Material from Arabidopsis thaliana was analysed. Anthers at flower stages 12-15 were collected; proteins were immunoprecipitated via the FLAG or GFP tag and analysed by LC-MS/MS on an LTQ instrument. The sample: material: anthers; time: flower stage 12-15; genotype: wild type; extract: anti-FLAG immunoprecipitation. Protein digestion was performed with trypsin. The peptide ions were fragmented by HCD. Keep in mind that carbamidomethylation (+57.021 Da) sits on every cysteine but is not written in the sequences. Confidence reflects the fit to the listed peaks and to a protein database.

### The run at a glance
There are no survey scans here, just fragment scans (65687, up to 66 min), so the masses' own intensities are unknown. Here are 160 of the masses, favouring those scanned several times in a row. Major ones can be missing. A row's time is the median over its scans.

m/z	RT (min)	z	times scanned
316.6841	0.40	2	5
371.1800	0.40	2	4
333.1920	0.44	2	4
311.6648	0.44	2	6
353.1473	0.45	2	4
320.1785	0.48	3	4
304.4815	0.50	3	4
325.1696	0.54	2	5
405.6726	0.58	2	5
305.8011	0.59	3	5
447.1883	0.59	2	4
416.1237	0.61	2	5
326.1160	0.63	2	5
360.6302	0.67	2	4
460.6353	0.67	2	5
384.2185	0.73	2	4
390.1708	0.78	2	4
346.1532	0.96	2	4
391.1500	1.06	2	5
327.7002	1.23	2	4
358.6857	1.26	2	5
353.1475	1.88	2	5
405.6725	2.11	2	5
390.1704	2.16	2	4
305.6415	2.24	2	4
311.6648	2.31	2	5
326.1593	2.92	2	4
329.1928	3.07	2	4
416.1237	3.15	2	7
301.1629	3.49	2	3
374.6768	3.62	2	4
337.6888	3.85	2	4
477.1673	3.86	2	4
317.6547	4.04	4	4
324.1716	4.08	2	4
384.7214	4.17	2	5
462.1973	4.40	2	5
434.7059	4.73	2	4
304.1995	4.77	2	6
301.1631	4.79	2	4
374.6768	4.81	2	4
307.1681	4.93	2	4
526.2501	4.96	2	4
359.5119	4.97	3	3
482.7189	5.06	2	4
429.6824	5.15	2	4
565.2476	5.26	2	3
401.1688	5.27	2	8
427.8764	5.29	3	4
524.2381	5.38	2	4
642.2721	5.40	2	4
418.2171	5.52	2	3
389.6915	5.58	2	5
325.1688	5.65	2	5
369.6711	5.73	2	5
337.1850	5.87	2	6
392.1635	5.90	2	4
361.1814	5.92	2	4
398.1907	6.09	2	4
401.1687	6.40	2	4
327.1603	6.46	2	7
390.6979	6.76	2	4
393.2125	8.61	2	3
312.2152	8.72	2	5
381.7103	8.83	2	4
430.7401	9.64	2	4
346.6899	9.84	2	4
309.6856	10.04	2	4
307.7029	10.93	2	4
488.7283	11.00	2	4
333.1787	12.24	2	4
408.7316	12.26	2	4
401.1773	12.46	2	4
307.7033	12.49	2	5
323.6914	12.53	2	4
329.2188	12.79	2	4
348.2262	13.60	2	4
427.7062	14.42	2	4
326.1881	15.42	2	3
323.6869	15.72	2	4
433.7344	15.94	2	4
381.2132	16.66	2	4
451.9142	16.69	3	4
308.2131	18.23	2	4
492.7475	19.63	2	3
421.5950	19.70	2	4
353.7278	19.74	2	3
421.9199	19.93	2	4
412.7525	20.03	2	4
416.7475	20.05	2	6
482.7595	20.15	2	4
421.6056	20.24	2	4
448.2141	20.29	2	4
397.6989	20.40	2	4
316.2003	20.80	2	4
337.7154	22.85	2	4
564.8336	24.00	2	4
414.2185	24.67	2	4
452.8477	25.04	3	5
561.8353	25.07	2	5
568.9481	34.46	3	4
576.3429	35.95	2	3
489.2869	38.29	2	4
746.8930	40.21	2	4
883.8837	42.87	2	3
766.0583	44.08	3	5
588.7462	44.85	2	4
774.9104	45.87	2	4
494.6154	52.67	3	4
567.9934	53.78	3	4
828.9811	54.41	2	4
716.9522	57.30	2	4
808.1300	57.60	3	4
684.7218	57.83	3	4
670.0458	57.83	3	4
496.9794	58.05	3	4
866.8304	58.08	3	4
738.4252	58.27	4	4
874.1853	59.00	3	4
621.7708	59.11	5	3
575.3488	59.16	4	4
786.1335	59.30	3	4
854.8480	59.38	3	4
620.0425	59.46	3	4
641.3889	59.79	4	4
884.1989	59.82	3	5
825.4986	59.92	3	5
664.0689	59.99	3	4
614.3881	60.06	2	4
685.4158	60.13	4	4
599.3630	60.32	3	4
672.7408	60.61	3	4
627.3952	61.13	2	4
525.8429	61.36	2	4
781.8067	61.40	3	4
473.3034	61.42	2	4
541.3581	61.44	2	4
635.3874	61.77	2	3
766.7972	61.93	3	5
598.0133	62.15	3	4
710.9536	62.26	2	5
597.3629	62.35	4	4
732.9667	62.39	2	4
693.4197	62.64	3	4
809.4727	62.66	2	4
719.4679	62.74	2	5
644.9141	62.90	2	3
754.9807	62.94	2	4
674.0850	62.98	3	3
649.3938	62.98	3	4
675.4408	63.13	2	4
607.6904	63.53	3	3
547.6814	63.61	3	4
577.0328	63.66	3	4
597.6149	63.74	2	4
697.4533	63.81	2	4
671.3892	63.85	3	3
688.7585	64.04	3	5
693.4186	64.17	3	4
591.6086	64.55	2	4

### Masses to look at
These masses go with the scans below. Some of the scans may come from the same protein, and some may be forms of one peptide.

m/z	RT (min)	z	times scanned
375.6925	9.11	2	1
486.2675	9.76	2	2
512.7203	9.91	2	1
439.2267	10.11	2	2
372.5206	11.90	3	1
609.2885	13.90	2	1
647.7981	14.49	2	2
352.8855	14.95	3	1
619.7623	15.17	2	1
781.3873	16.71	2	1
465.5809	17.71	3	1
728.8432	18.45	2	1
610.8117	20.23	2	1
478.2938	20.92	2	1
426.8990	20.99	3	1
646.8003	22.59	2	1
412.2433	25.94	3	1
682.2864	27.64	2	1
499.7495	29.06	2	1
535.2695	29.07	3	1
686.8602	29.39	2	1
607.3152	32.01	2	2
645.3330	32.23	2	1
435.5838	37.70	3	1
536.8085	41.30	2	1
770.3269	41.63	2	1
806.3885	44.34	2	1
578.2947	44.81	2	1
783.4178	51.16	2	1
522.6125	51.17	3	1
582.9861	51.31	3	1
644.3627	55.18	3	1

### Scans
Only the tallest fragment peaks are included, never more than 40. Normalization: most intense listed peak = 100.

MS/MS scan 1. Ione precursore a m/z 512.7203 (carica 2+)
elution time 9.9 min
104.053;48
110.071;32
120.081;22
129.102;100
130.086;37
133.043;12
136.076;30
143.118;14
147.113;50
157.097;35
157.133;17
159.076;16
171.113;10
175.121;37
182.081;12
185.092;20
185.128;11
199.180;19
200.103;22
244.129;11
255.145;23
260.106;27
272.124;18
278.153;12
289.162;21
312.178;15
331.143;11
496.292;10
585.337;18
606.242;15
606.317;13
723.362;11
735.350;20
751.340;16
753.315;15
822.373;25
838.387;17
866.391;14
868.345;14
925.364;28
Assignment: VGDFSDDNR
Confidence: firm, 99%
Peak annotations: 175.12 -> y1, 289.16 -> y2, 606.24 -> y5, 753.32 -> y6, 868.35 -> y7, 925.36 -> y8, 157.10 -> b2, 272.12 -> b3, 129.10 -> a2, 244.13 -> a3, 120.08 -> imm(F)

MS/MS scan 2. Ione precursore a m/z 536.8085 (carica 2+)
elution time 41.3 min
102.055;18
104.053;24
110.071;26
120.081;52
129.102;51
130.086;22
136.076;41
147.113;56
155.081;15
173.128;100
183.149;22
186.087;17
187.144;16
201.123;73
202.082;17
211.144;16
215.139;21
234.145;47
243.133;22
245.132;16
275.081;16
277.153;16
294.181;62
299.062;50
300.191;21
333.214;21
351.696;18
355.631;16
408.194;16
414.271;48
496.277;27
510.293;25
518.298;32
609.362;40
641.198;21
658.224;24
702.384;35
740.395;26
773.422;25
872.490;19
Assignment: SLVAPMDVLK
Confidence: good, 90%
Peak annotations: 147.11 -> y1, 702.38 -> y6, 351.70 -> y6++, 773.42 -> y7, 872.49 -> y8, 201.12 -> b2, 300.19 -> b3, 129.10 -> y1-H2O, 130.09 -> y1-NH3, 173.13 -> a2, 104.05 -> imm(M)
Probable second peptide in the scan: NCDPNGPLMLYVSK (3+, m/z 536.59): 234.15 -> y2, 275.08 -> b2, 333.21 -> y3, 496.28 -> y4, 609.36 -> y5, 658.22 -> b6, 740.40 -> y6

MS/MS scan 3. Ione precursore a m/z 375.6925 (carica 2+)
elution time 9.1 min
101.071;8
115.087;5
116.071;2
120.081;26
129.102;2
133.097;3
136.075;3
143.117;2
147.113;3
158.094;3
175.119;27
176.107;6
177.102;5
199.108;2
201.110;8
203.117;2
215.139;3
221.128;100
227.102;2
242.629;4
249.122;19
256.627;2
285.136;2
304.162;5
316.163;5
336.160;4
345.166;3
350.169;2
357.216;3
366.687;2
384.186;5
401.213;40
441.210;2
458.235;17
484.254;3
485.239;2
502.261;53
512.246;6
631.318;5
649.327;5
Assignment: unknown

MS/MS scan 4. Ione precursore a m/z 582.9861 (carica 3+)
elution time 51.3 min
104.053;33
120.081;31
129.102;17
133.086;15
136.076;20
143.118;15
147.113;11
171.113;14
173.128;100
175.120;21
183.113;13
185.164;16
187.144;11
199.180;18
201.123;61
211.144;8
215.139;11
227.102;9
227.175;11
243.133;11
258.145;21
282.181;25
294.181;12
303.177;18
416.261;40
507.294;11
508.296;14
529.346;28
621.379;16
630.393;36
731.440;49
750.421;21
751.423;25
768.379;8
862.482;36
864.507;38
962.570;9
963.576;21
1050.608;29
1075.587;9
Assignment: SLGLETAGGVMTTLIQR
Confidence: firm, 99%
Peak annotations: 175.12 -> y1, 303.18 -> y2, 416.26 -> y3, 529.35 -> y4, 630.39 -> y5, 731.44 -> y6, 862.48 -> y7, 1075.59 -> y10, 201.12 -> b2, 258.15 -> b3, 183.11 -> b2-H2O, 173.13 -> a2, 143.12 -> int. LG-CO, 171.11 -> int. LG, 187.14 -> int. TL-CO, 199.18 -> int. LI-CO, 215.14 -> int. TL, 227.18 -> int. LI, 243.13 -> int. LE, 104.05 -> imm(M)

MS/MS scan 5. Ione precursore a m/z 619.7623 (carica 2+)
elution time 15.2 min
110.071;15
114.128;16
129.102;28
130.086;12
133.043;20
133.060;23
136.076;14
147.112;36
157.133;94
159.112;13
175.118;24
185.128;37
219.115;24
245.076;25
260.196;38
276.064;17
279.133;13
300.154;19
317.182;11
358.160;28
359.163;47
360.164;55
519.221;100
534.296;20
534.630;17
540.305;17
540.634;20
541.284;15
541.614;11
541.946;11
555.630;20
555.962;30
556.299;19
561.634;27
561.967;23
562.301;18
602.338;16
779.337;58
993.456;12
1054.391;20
Assignment: AIDCPYPCDK
Confidence: firm, 98%
Peak annotations: 147.11 -> y1, 519.22 -> y4, 779.34 -> y6, 1054.39 -> y8, 185.13 -> b2, 300.15 -> b3, 129.10 -> y1-H2O, 130.09 -> y1-NH3, 157.13 -> a2, 133.04 -> imm(C(cam)), 136.08 -> imm(Y)

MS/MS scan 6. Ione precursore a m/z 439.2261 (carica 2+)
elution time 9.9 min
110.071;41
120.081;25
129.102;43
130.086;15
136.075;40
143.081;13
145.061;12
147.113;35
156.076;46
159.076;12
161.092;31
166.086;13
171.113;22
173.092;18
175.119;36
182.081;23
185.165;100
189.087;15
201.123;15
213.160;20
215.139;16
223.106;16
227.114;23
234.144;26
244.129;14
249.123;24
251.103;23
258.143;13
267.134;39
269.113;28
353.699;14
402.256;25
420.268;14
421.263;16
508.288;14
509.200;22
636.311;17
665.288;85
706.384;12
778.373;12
Assignment: VIGVCDSK
Confidence: firm, 98%
Peak annotations: 147.11 -> y1, 234.14 -> y2, 509.20 -> y4, 665.29 -> y6, 778.37 -> y7, 213.16 -> b2, 129.10 -> y1-H2O, 130.09 -> y1-NH3, 185.17 -> a2

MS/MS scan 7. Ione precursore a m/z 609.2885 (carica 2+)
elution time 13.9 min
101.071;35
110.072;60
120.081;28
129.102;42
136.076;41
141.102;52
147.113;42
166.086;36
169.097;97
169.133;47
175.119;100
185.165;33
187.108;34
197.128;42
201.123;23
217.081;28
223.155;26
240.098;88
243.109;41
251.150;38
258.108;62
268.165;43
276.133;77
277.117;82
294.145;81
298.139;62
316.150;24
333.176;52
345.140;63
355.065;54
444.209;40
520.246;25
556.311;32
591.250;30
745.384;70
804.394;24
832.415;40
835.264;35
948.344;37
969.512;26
Assignment: no reliable match

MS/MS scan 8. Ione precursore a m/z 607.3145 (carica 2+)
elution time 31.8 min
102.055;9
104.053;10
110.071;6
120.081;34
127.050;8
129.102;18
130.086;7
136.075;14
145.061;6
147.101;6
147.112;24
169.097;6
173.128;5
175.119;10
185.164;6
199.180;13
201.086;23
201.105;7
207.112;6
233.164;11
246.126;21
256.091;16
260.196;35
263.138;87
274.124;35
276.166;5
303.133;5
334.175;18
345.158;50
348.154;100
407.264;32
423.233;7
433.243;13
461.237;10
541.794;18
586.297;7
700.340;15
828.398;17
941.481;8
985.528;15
Assignment: MPPEAVDLVSR
Confidence: tentative, 60%
Peak annotations: 175.12 -> y1, 985.53 -> y9, 541.79 -> y10++, 201.11 -> a2, 102.06 -> imm(E), 104.05 -> imm(M)

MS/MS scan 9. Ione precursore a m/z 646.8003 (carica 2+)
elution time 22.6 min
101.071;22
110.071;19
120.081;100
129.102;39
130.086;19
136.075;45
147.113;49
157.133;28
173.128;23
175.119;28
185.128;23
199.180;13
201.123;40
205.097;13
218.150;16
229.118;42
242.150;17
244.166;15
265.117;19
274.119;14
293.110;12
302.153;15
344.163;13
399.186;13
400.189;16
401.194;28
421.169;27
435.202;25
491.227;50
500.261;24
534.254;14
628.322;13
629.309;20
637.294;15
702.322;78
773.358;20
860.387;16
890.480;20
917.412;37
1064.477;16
Assignment: LDFGSAPNPSCK
Confidence: firm, 99%
Peak annotations: 147.11 -> y1, 491.23 -> y4, 702.32 -> y6, 773.36 -> y7, 860.39 -> y8, 917.41 -> y9, 1064.48 -> y10, 229.12 -> b2, 129.10 -> y1-H2O, 130.09 -> y1-NH3, 201.12 -> a2, 205.10 -> int. FG, 120.08 -> imm(F)

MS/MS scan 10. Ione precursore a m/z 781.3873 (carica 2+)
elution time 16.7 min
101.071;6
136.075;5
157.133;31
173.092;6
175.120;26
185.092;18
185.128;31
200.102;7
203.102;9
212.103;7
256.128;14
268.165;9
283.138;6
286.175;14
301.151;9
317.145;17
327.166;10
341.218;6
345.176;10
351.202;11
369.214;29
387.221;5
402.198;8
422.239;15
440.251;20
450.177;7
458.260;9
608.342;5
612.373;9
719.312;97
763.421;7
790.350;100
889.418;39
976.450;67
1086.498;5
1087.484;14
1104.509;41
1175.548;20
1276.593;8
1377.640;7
Assignment: AITTAQSVAPTACDR
Confidence: firm, 99%
Peak annotations: 175.12 -> y1, 450.18 -> y3, 719.31 -> y6, 790.35 -> y7, 889.42 -> y8, 976.45 -> y9, 1104.51 -> y10, 1175.55 -> y11, 1276.59 -> y12, 1377.64 -> y13, 185.13 -> b2, 286.18 -> b3, 387.22 -> b4, 458.26 -> b5, 1086.50 -> y10-H2O, 1087.48 -> y10-NH3, 268.17 -> b3-H2O, 369.21 -> b4-H2O, 440.25 -> b5-H2O, 157.13 -> a2, 173.09 -> int. TA, 185.09 -> int. TT-H2O, 200.10 -> int. AQ, 203.10 -> int. TT, 283.14 -> int. TAQ-H2O, 301.15 -> int. TAQ, 402.20 -> int. TTAQ, 101.07 -> imm(Q)

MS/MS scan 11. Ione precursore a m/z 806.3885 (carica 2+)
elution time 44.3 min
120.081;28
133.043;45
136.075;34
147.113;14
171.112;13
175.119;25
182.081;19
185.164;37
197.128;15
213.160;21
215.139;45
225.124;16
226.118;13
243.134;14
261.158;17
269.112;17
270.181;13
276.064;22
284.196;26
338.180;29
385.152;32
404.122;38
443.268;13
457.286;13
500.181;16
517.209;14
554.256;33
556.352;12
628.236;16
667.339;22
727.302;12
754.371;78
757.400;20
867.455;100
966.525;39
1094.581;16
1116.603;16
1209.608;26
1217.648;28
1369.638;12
Assignment: ELCDQVLSLSEYR
Confidence: firm, 99%
Peak annotations: 175.12 -> y1, 338.18 -> y2, 554.26 -> y4, 667.34 -> y5, 754.37 -> y6, 867.46 -> y7, 966.53 -> y8, 1094.58 -> y9, 1209.61 -> y10, 1369.64 -> y11, 243.13 -> b2, 225.12 -> b2-H2O, 385.15 -> b3-H2O, 500.18 -> b4-H2O, 628.24 -> b5-H2O, 727.30 -> b6-H2O, 215.14 -> a2, 185.16 -> int. VL-CO, 213.16 -> int. VL, 276.06 -> int. CD, 404.12 -> int. CDQ, 517.21 -> int. LCDQ, 133.04 -> imm(C(cam)), 136.08 -> imm(Y)

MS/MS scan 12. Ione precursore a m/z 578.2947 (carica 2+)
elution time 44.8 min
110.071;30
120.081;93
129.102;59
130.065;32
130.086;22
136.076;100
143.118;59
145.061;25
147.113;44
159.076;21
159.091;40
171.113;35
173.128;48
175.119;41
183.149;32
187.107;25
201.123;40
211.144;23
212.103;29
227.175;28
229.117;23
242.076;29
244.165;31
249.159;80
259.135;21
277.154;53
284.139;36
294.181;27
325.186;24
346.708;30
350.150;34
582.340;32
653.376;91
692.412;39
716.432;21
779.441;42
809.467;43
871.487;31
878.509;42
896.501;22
Assignment: GSDSGVAFFLR
Confidence: firm, 99%
Peak annotations: 175.12 -> y1, 582.34 -> y4, 653.38 -> y5, 809.47 -> y7, 896.50 -> y8, 145.06 -> b2, 242.08 -> b3-H2O, 120.08 -> imm(F)

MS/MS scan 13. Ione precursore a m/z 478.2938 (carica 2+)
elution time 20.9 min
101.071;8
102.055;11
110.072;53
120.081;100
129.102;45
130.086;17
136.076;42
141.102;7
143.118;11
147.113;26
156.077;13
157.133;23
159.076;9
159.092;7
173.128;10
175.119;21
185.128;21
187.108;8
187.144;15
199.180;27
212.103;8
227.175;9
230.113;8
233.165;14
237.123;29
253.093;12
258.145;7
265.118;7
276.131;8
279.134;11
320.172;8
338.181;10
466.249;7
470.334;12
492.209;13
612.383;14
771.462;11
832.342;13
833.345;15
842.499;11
Assignment: IAETAPIIK
Confidence: firm, 99%
Peak annotations: 147.11 -> y1, 470.33 -> y4, 771.46 -> y7, 842.50 -> y8, 185.13 -> b2, 129.10 -> y1-H2O, 130.09 -> y1-NH3, 157.13 -> a2, 102.06 -> imm(E)

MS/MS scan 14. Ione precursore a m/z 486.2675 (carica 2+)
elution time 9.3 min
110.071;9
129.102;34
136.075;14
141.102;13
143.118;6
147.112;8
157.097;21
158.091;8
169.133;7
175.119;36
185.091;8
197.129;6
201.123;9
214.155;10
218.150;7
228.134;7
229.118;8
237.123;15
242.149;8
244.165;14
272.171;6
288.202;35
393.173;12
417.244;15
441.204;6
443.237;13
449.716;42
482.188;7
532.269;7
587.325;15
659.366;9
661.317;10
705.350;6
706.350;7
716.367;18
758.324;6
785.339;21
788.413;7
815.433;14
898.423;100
Assignment: GVVENQVAR
Confidence: firm, 99%
Peak annotations: 175.12 -> y1, 587.33 -> y5, 716.37 -> y6, 815.43 -> y7, 157.10 -> b2, 158.09 -> y1-NH3, 129.10 -> a2

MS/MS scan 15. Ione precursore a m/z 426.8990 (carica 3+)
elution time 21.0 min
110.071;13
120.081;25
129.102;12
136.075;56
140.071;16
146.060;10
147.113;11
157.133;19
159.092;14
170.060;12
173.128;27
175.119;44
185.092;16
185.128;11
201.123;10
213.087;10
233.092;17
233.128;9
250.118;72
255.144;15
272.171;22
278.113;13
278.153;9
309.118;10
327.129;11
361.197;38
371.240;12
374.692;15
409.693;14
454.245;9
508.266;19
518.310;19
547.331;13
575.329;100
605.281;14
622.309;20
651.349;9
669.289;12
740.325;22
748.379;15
Assignment: HLSLAPEVEQR
Confidence: tentative, 55%
Peak annotations: 175.12 -> y1, 110.07 -> imm(H)

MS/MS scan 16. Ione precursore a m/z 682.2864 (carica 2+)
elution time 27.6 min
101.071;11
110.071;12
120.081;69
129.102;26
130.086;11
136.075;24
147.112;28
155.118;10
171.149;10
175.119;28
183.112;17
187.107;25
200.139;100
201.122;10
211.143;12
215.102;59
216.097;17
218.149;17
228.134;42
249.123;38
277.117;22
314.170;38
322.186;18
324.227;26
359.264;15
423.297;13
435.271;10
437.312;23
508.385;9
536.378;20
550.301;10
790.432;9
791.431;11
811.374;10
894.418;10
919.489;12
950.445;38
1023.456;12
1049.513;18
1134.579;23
Assignment: FEEM(ox)NM(ox)DLFR
Confidence: firm, 99%
Peak annotations: 175.12 -> y1, 322.19 -> y2, 435.27 -> y3, 550.30 -> y4, 811.37 -> y6, 277.12 -> b2, 894.42 -> y7-CH4SO, 1023.46 -> y8-CH4SO, 249.12 -> a2, 120.08 -> imm(F)

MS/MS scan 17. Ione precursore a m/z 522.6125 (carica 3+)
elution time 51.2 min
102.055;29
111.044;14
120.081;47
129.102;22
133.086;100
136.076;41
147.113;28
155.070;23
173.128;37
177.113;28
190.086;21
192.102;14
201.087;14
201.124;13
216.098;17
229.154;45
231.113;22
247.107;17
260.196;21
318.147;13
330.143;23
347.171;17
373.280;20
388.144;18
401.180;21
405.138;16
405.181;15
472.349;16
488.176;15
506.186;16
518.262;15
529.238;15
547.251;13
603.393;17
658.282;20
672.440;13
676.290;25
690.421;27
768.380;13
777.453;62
Assignment: QFAAEEISSMVLIK
Confidence: firm, 99%
Peak annotations: 147.11 -> y1, 260.20 -> y2, 373.28 -> y3, 472.35 -> y4, 603.39 -> y5, 690.42 -> y6, 777.45 -> y7, 347.17 -> b3, 547.25 -> b5, 676.29 -> b6, 129.10 -> y1-H2O, 330.14 -> b3-NH3, 401.18 -> b4-NH3, 529.24 -> b5-H2O, 658.28 -> b6-H2O, 318.15 -> int. SMV, 405.18 -> int. SSMV, 102.06 -> imm(E), 120.08 -> imm(F)

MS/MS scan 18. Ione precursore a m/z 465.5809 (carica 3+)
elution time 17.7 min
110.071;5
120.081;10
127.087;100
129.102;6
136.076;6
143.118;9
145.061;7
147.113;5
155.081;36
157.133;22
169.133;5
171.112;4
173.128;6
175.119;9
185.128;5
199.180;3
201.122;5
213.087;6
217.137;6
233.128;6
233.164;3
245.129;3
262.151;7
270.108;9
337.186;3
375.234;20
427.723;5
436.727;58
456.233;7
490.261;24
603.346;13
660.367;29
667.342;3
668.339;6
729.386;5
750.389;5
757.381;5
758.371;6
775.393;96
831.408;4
Assignment: AILMNTPHNPTGK as its M+1 isotope
Confidence: tentative, 40%
Could also be: ASLRCFRELSR - speculative, 20%
Different peptides fit this precursor.
Peak annotations for the first candidate: 147.11 -> y1, 750.39 -> y7, 185.13 -> b2, 129.10 -> y1-H2O, 157.13 -> a2, 110.07 -> imm(H)

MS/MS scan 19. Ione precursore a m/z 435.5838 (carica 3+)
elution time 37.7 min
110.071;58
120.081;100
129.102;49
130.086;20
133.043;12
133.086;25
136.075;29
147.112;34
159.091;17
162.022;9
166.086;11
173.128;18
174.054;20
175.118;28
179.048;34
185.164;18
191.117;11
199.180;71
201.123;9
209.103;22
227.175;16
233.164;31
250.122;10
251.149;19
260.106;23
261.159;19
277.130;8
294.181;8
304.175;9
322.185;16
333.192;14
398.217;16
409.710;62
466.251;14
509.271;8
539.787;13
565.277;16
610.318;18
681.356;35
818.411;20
Assignment: LIFLHATTGGFK
Confidence: firm, 99%
Peak annotations: 147.11 -> y1, 294.18 -> y2, 509.27 -> y5, 610.32 -> y6, 681.36 -> y7, 818.41 -> y8, 409.71 -> y8++, 466.25 -> y9++, 539.79 -> y10++, 227.18 -> b2, 129.10 -> y1-H2O, 130.09 -> y1-NH3, 333.19 -> y3-H2O, 199.18 -> a2, 209.10 -> int. HA, 233.16 -> int. IF-CO, 251.15 -> int. LH, 261.16 -> int. IF, 322.19 -> int. LHA, 398.22 -> int. FLH, 110.07 -> imm(H), 120.08 -> imm(F)

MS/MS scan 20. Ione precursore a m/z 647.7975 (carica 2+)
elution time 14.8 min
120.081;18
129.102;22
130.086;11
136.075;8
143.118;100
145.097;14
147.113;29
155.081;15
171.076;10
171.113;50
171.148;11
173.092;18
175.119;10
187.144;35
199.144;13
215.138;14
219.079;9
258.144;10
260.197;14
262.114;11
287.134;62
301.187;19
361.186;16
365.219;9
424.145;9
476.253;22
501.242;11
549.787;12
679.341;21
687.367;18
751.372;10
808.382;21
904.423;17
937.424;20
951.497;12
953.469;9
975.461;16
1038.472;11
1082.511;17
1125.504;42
Assignment: TAM(ox)AGEDVEDIK
Confidence: good, 90%
Peak annotations: 147.11 -> y1, 260.20 -> y2, 904.42 -> y8, 975.46 -> y9, 173.09 -> b2, 129.10 -> y1-H2O, 130.09 -> y1-NH3, 155.08 -> b2-H2O, 145.10 -> a2
Probable second peptide in the scan: AVSTEEGEQFAK (2+, m/z 648.31): 171.11 -> b2, 258.14 -> b3, 365.22 -> y3, 679.34 -> y6, 808.38 -> y7, 937.42 -> y8, 1038.47 -> y9, 1125.50 -> y10

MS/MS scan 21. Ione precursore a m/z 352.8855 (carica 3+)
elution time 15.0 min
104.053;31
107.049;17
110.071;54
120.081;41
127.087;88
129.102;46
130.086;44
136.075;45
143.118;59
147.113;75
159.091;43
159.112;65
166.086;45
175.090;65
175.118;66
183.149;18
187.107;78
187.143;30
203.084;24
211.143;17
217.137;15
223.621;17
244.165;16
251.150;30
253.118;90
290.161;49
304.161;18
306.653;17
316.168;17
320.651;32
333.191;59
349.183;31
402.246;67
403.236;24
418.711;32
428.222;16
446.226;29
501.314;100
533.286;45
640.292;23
Assignment: KPLITTVER
Confidence: good, 90%
Peak annotations: 175.12 -> y1, 304.16 -> y2, 403.24 -> y3

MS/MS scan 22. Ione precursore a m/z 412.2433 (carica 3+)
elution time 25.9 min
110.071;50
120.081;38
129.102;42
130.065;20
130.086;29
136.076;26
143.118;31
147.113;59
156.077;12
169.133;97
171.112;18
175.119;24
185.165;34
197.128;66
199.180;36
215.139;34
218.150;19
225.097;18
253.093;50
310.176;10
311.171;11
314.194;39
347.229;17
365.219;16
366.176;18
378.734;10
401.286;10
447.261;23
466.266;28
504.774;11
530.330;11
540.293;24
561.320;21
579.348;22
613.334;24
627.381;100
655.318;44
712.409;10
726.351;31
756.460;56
Assignment: LLDHPNVVSLK
Confidence: firm, 99%
Peak annotations: 147.11 -> y1, 347.23 -> y3, 756.46 -> y7, 378.73 -> y7++, 447.26 -> y8++, 504.77 -> y9++, 561.32 -> y10++, 129.10 -> y1-H2O, 130.09 -> y1-NH3, 215.14 -> y4-NH3++, 199.18 -> a2, 311.17 -> int. PNV, 366.18 -> int. LDH, 110.07 -> imm(H)

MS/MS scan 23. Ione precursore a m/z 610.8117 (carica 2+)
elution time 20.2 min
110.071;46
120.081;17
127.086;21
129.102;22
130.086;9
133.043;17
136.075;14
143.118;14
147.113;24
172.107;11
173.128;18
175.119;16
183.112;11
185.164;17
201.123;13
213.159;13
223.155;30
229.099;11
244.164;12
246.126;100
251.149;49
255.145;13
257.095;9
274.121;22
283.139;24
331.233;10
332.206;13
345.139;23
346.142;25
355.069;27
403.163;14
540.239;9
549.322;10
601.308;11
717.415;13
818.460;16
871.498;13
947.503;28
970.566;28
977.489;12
Assignment: CLETGETVAIK
Confidence: firm, 99%
Peak annotations: 147.11 -> y1, 331.23 -> y3, 717.42 -> y7, 818.46 -> y8, 947.50 -> y9, 274.12 -> b2, 403.16 -> b3, 129.10 -> y1-H2O, 130.09 -> y1-NH3, 133.04 -> a1, 246.13 -> a2

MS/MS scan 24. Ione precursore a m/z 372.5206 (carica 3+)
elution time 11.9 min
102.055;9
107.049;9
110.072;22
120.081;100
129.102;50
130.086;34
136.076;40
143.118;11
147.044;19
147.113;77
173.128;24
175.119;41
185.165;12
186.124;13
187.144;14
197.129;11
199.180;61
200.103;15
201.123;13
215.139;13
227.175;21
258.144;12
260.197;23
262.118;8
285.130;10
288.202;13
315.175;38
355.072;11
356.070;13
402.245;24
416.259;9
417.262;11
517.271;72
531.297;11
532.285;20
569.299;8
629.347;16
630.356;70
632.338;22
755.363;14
Assignment: FNVGEGHVEK
Confidence: good, 90%
Peak annotations: 147.11 -> y1, 569.30 -> y5, 755.36 -> y7, 262.12 -> b2, 129.10 -> y1-H2O, 130.09 -> y1-NH3, 258.14 -> y2-H2O, 102.06 -> imm(E), 110.07 -> imm(H), 120.08 -> imm(F)

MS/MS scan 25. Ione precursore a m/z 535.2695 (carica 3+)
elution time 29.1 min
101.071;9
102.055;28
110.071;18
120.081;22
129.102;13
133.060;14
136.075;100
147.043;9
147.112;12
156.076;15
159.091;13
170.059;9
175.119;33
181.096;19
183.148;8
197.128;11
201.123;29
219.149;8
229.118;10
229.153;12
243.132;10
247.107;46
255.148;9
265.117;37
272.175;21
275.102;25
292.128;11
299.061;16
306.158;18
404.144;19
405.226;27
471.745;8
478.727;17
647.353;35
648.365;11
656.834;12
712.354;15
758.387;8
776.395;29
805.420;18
Assignment: YQLQEHGESIMLR
Confidence: good, 90%
Peak annotations: 175.12 -> y1, 805.42 -> y7, 471.75 -> y8++, 656.83 -> y11++, 292.13 -> b2, 712.35 -> y12-NH3++, 275.10 -> b2-NH3, 101.07 -> imm(Q), 102.06 -> imm(E), 110.07 -> imm(H), 136.08 -> imm(Y)

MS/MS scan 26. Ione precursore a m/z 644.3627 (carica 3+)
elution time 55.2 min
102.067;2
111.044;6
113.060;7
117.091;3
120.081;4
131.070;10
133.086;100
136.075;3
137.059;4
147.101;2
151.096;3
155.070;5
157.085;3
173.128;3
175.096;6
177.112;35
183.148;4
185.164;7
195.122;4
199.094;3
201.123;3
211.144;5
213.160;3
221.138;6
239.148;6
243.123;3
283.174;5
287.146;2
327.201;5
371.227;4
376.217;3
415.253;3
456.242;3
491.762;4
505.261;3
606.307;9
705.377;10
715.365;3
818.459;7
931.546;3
Assignment: VSAQSELLTALLVTEAGTK
Confidence: good, 90%
Peak annotations: 376.22 -> y4, 505.26 -> y5, 606.31 -> y6, 705.38 -> y7, 818.46 -> y8, 931.55 -> y9, 715.37 -> b7

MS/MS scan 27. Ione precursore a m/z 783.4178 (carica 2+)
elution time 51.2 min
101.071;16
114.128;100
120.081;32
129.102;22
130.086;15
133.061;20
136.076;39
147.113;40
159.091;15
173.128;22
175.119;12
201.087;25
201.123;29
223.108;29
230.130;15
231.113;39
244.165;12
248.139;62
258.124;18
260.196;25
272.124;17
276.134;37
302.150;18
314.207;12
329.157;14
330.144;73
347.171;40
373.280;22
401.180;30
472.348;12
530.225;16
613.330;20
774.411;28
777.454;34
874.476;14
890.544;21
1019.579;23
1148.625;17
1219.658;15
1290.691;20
Same neutral mass as scan 17, in a different charge state and at about the same time. Shared peaks include scan 17's b3, y1, y2, y3, y4 and y7.
Assignment: QFAAEEISSMVLIK
Confidence: firm, 99%
Peak annotations: 147.11 -> y1, 260.20 -> y2, 373.28 -> y3, 472.35 -> y4, 777.45 -> y7, 890.54 -> y8, 1019.58 -> y9, 1148.63 -> y10, 1219.66 -> y11, 1290.69 -> y12, 276.13 -> b2, 347.17 -> b3, 129.10 -> y1-H2O, 130.09 -> y1-NH3, 258.12 -> b2-H2O, 329.16 -> b3-H2O, 330.14 -> b3-NH3, 401.18 -> b4-NH3, 530.23 -> b5-NH3, 101.07 -> a1, 248.14 -> a2, 774.41 -> precursor-H2O++, 173.13 -> int. IS-CO, 201.09 -> int. AE, 201.12 -> int. IS, 272.12 -> int. AAE, 120.08 -> imm(F)

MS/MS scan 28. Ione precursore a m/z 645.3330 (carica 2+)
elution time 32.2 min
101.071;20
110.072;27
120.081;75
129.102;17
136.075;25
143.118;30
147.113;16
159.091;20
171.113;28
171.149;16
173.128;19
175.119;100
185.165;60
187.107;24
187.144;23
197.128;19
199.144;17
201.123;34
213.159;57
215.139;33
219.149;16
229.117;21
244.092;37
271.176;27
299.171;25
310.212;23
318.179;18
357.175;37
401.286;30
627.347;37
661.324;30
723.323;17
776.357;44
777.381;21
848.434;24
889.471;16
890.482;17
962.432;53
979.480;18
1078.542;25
Assignment: LTIWDTAGQER
Confidence: good, 90%
Peak annotations: 175.12 -> y1, 661.32 -> y6, 776.36 -> y7, 962.43 -> y8, 215.14 -> b2, 197.13 -> b2-H2O, 310.21 -> b3-H2O, 187.14 -> a2, 101.07 -> imm(Q), 159.09 -> imm(W)

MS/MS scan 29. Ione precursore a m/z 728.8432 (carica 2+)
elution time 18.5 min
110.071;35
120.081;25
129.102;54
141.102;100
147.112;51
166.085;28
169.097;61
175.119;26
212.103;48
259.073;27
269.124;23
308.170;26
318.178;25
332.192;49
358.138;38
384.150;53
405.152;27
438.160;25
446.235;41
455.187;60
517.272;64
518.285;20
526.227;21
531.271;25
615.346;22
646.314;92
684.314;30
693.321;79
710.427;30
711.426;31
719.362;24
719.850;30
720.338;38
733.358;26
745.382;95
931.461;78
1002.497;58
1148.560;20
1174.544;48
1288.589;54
Assignment: APNGDAWVEANGQK
Confidence: firm, 99%
Peak annotations: 147.11 -> y1, 332.19 -> y3, 446.24 -> y4, 517.27 -> y5, 646.31 -> y6, 745.38 -> y7, 931.46 -> y8, 1002.50 -> y9, 1174.54 -> y11, 1288.59 -> y12, 693.32 -> y13++, 169.10 -> b2, 455.19 -> b5, 526.23 -> b6, 129.10 -> y1-H2O, 684.31 -> y13-H2O++, 438.16 -> b5-NH3, 141.10 -> a2, 212.10 -> int. PN, 269.12 -> int. PNG, 384.15 -> int. PNGD

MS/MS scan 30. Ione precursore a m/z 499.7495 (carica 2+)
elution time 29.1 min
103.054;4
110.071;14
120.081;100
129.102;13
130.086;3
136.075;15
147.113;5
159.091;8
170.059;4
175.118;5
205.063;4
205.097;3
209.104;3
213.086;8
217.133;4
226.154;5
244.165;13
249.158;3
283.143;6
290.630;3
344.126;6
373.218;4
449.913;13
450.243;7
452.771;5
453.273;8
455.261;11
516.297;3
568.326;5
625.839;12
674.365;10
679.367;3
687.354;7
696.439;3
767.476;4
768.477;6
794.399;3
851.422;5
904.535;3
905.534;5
Assignment: FGDFQLGSK
Confidence: firm, 99%
Peak annotations: 147.11 -> y1, 679.37 -> y6, 794.40 -> y7, 851.42 -> y8, 205.10 -> b2, 129.10 -> y1-H2O, 130.09 -> y1-NH3, 120.08 -> imm(F)
Probable second peptide in the scan: FPDMVHALKPNPK (3+, m/z 498.60): 244.17 -> y2, 455.26 -> y4, 696.44 -> y6, 767.48 -> y7, 904.54 -> y8

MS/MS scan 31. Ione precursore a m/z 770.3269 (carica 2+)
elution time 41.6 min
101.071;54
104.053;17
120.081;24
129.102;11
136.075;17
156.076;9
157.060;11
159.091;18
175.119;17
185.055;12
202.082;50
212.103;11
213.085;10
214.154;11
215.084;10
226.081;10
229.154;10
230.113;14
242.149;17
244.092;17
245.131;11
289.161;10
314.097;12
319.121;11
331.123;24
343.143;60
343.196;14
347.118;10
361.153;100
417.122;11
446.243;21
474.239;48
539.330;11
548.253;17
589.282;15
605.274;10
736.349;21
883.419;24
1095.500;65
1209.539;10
Assignment: SNENPDFFNWNR
Confidence: good, 90%
Peak annotations: 175.12 -> y1, 289.16 -> y2, 589.28 -> y4, 736.35 -> y5, 883.42 -> y6, 1095.50 -> y8, 548.25 -> y8++, 1209.54 -> y9, 605.27 -> y9++, 202.08 -> b2, 331.12 -> b3, 185.06 -> b2-NH3, 314.10 -> b3-NH3, 120.08 -> imm(F), 159.09 -> imm(W)

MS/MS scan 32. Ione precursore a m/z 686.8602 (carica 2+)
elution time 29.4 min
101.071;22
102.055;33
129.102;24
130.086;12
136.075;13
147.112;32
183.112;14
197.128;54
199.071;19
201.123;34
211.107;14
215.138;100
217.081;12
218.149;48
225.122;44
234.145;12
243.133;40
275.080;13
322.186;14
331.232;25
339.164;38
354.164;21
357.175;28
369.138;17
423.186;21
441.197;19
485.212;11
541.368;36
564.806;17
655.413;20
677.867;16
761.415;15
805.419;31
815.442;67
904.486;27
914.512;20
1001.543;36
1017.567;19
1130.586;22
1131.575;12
Assignment: ELESVCNPIIAK
Confidence: firm, 99%
Peak annotations: 147.11 -> y1, 218.15 -> y2, 331.23 -> y3, 541.37 -> y5, 655.41 -> y6, 815.44 -> y7, 914.51 -> y8, 1001.54 -> y9, 1130.59 -> y10, 243.13 -> b2, 129.10 -> y1-H2O, 130.09 -> y1-NH3, 201.12 -> y2-NH3, 225.12 -> b2-H2O, 354.16 -> b3-H2O, 441.20 -> b4-H2O, 102.06 -> a1, 215.14 -> a2, 199.07 -> int. ES-H2O, 217.08 -> int. ES, 275.08 -> int. CN
Probable second peptide in the scan: EVQLVSFHTVSK (2+, m/z 687.38): 234.15 -> y2, 357.18 -> b3, 805.42 -> y7, 904.49 -> y8, 1017.57 -> y9

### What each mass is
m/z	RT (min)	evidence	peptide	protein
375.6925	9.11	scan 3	not assigned	-
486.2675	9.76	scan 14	GVVENQVAR	PATROL1
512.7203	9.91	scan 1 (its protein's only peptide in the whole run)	VGDFSDDNR	SPD1 (rests on one peptide)
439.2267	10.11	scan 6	VIGVCDSK	Homoserine dehydrogenase (F4K6Y9)
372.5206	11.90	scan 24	FNVGEGHVEK	F5O11.10 (Q9LNA8)
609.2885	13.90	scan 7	not assigned	-
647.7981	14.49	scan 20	TAM(ox)AGEDVEDIK	HSP70-9
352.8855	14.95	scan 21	KPLITTVER	CUL4
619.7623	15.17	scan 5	AIDCPYPCDK	PAE3
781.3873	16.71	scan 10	AITTAQSVAPTACDR	AHASS2
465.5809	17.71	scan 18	AILMNTPHNPTGK as its M+1 isotope (only a guess)	DIS3-like exonuclease 2 (A0A7G2E6X0), if the peptide is right
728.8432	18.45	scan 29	APNGDAWVEANGQK	HSP70-9
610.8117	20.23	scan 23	CLETGETVAIK	ASK1 (or a close relative)
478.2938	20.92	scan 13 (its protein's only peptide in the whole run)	IAETAPIIK	XI-2 (rests on one peptide)
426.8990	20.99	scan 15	HLSLAPEVEQR (uncertain)	CUL4, if the peptide is right
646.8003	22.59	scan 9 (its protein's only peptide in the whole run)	LDFGSAPNPSCK	RLP29 (rests on one peptide)
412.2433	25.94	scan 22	LLDHPNVVSLK	ASK1 (or a close relative)
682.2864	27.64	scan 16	FEEM(ox)NM(ox)DLFR	HSP70-2 (or a close relative)
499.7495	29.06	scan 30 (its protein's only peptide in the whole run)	FGDFQLGSK	HPR3 (rests on one peptide)
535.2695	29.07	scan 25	YQLQEHGESIMLR	F5O11.10 (Q9LNA8)
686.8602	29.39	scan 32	ELESVCNPIIAK	HSP70-2
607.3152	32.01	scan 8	MPPEAVDLVSR (uncertain)	ASK1 (or a close relative), if the peptide is right
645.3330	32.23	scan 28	LTIWDTAGQER	RABC2A
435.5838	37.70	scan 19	LIFLHATTGGFK	F5O11.10 (Q9LNA8)
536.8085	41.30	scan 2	SLVAPMDVLK	Homoserine dehydrogenase (F4K6Y9)
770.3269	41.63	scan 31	SNENPDFFNWNR	PAE3
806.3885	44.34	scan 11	ELCDQVLSLSEYR	NOP5-2
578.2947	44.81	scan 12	GSDSGVAFFLR	hypothetical protein (A0A7G2DS93)
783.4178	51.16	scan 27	QFAAEEISSMVLIK	HSP70-2 (or a close relative)
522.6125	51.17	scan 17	QFAAEEISSMVLIK	HSP70-2 (or a close relative)
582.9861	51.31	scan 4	SLGLETAGGVMTTLIQR	HSP70-2
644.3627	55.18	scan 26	VSAQSELLTALLVTEAGTK	VTC4

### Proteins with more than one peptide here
- Scans 2 and 6: 2 peptides of Homoserine dehydrogenase (At5g21060, F4K6Y9). These scans cover residues 38-55 of its 378 residues.
- Scans 4, 16, 17, 27 and 32: 4 peptides of Heat shock 70 kDa protein 2 (HSP70-2, P22954). These scans cover residues 117-130, 308-317, 406-422 and 604-615 of its 653 residues. 2 of the peptides could also come from a close relative.
- Scans 5 and 31: 2 peptides of Pectin acetylesterase 3 (PAE3, O80731). These scans cover residues 133-144 and 399-408 of its 416 residues.
- Scans 19, 24 and 25: 3 peptides of F5O11.10 (Q9LNA8). These scans cover residues 505-517, 641-650 and 775-786 of its 856 residues.
- Scans 20 and 29: 2 peptides of Heat shock 70 kDa protein 9, mitochondrial (HSP70-9, Q8GUM2). These scans cover residues 146-159 and 618-629 of its 682 residues.
- Scans 22 and 23: 2 peptides of Shaggy-related protein kinase alpha (ASK1, P43288). These scans cover residues 88-98 and 116-126 of its 405 residues. Each could also come from a close relative. Scan 8 may belong here too.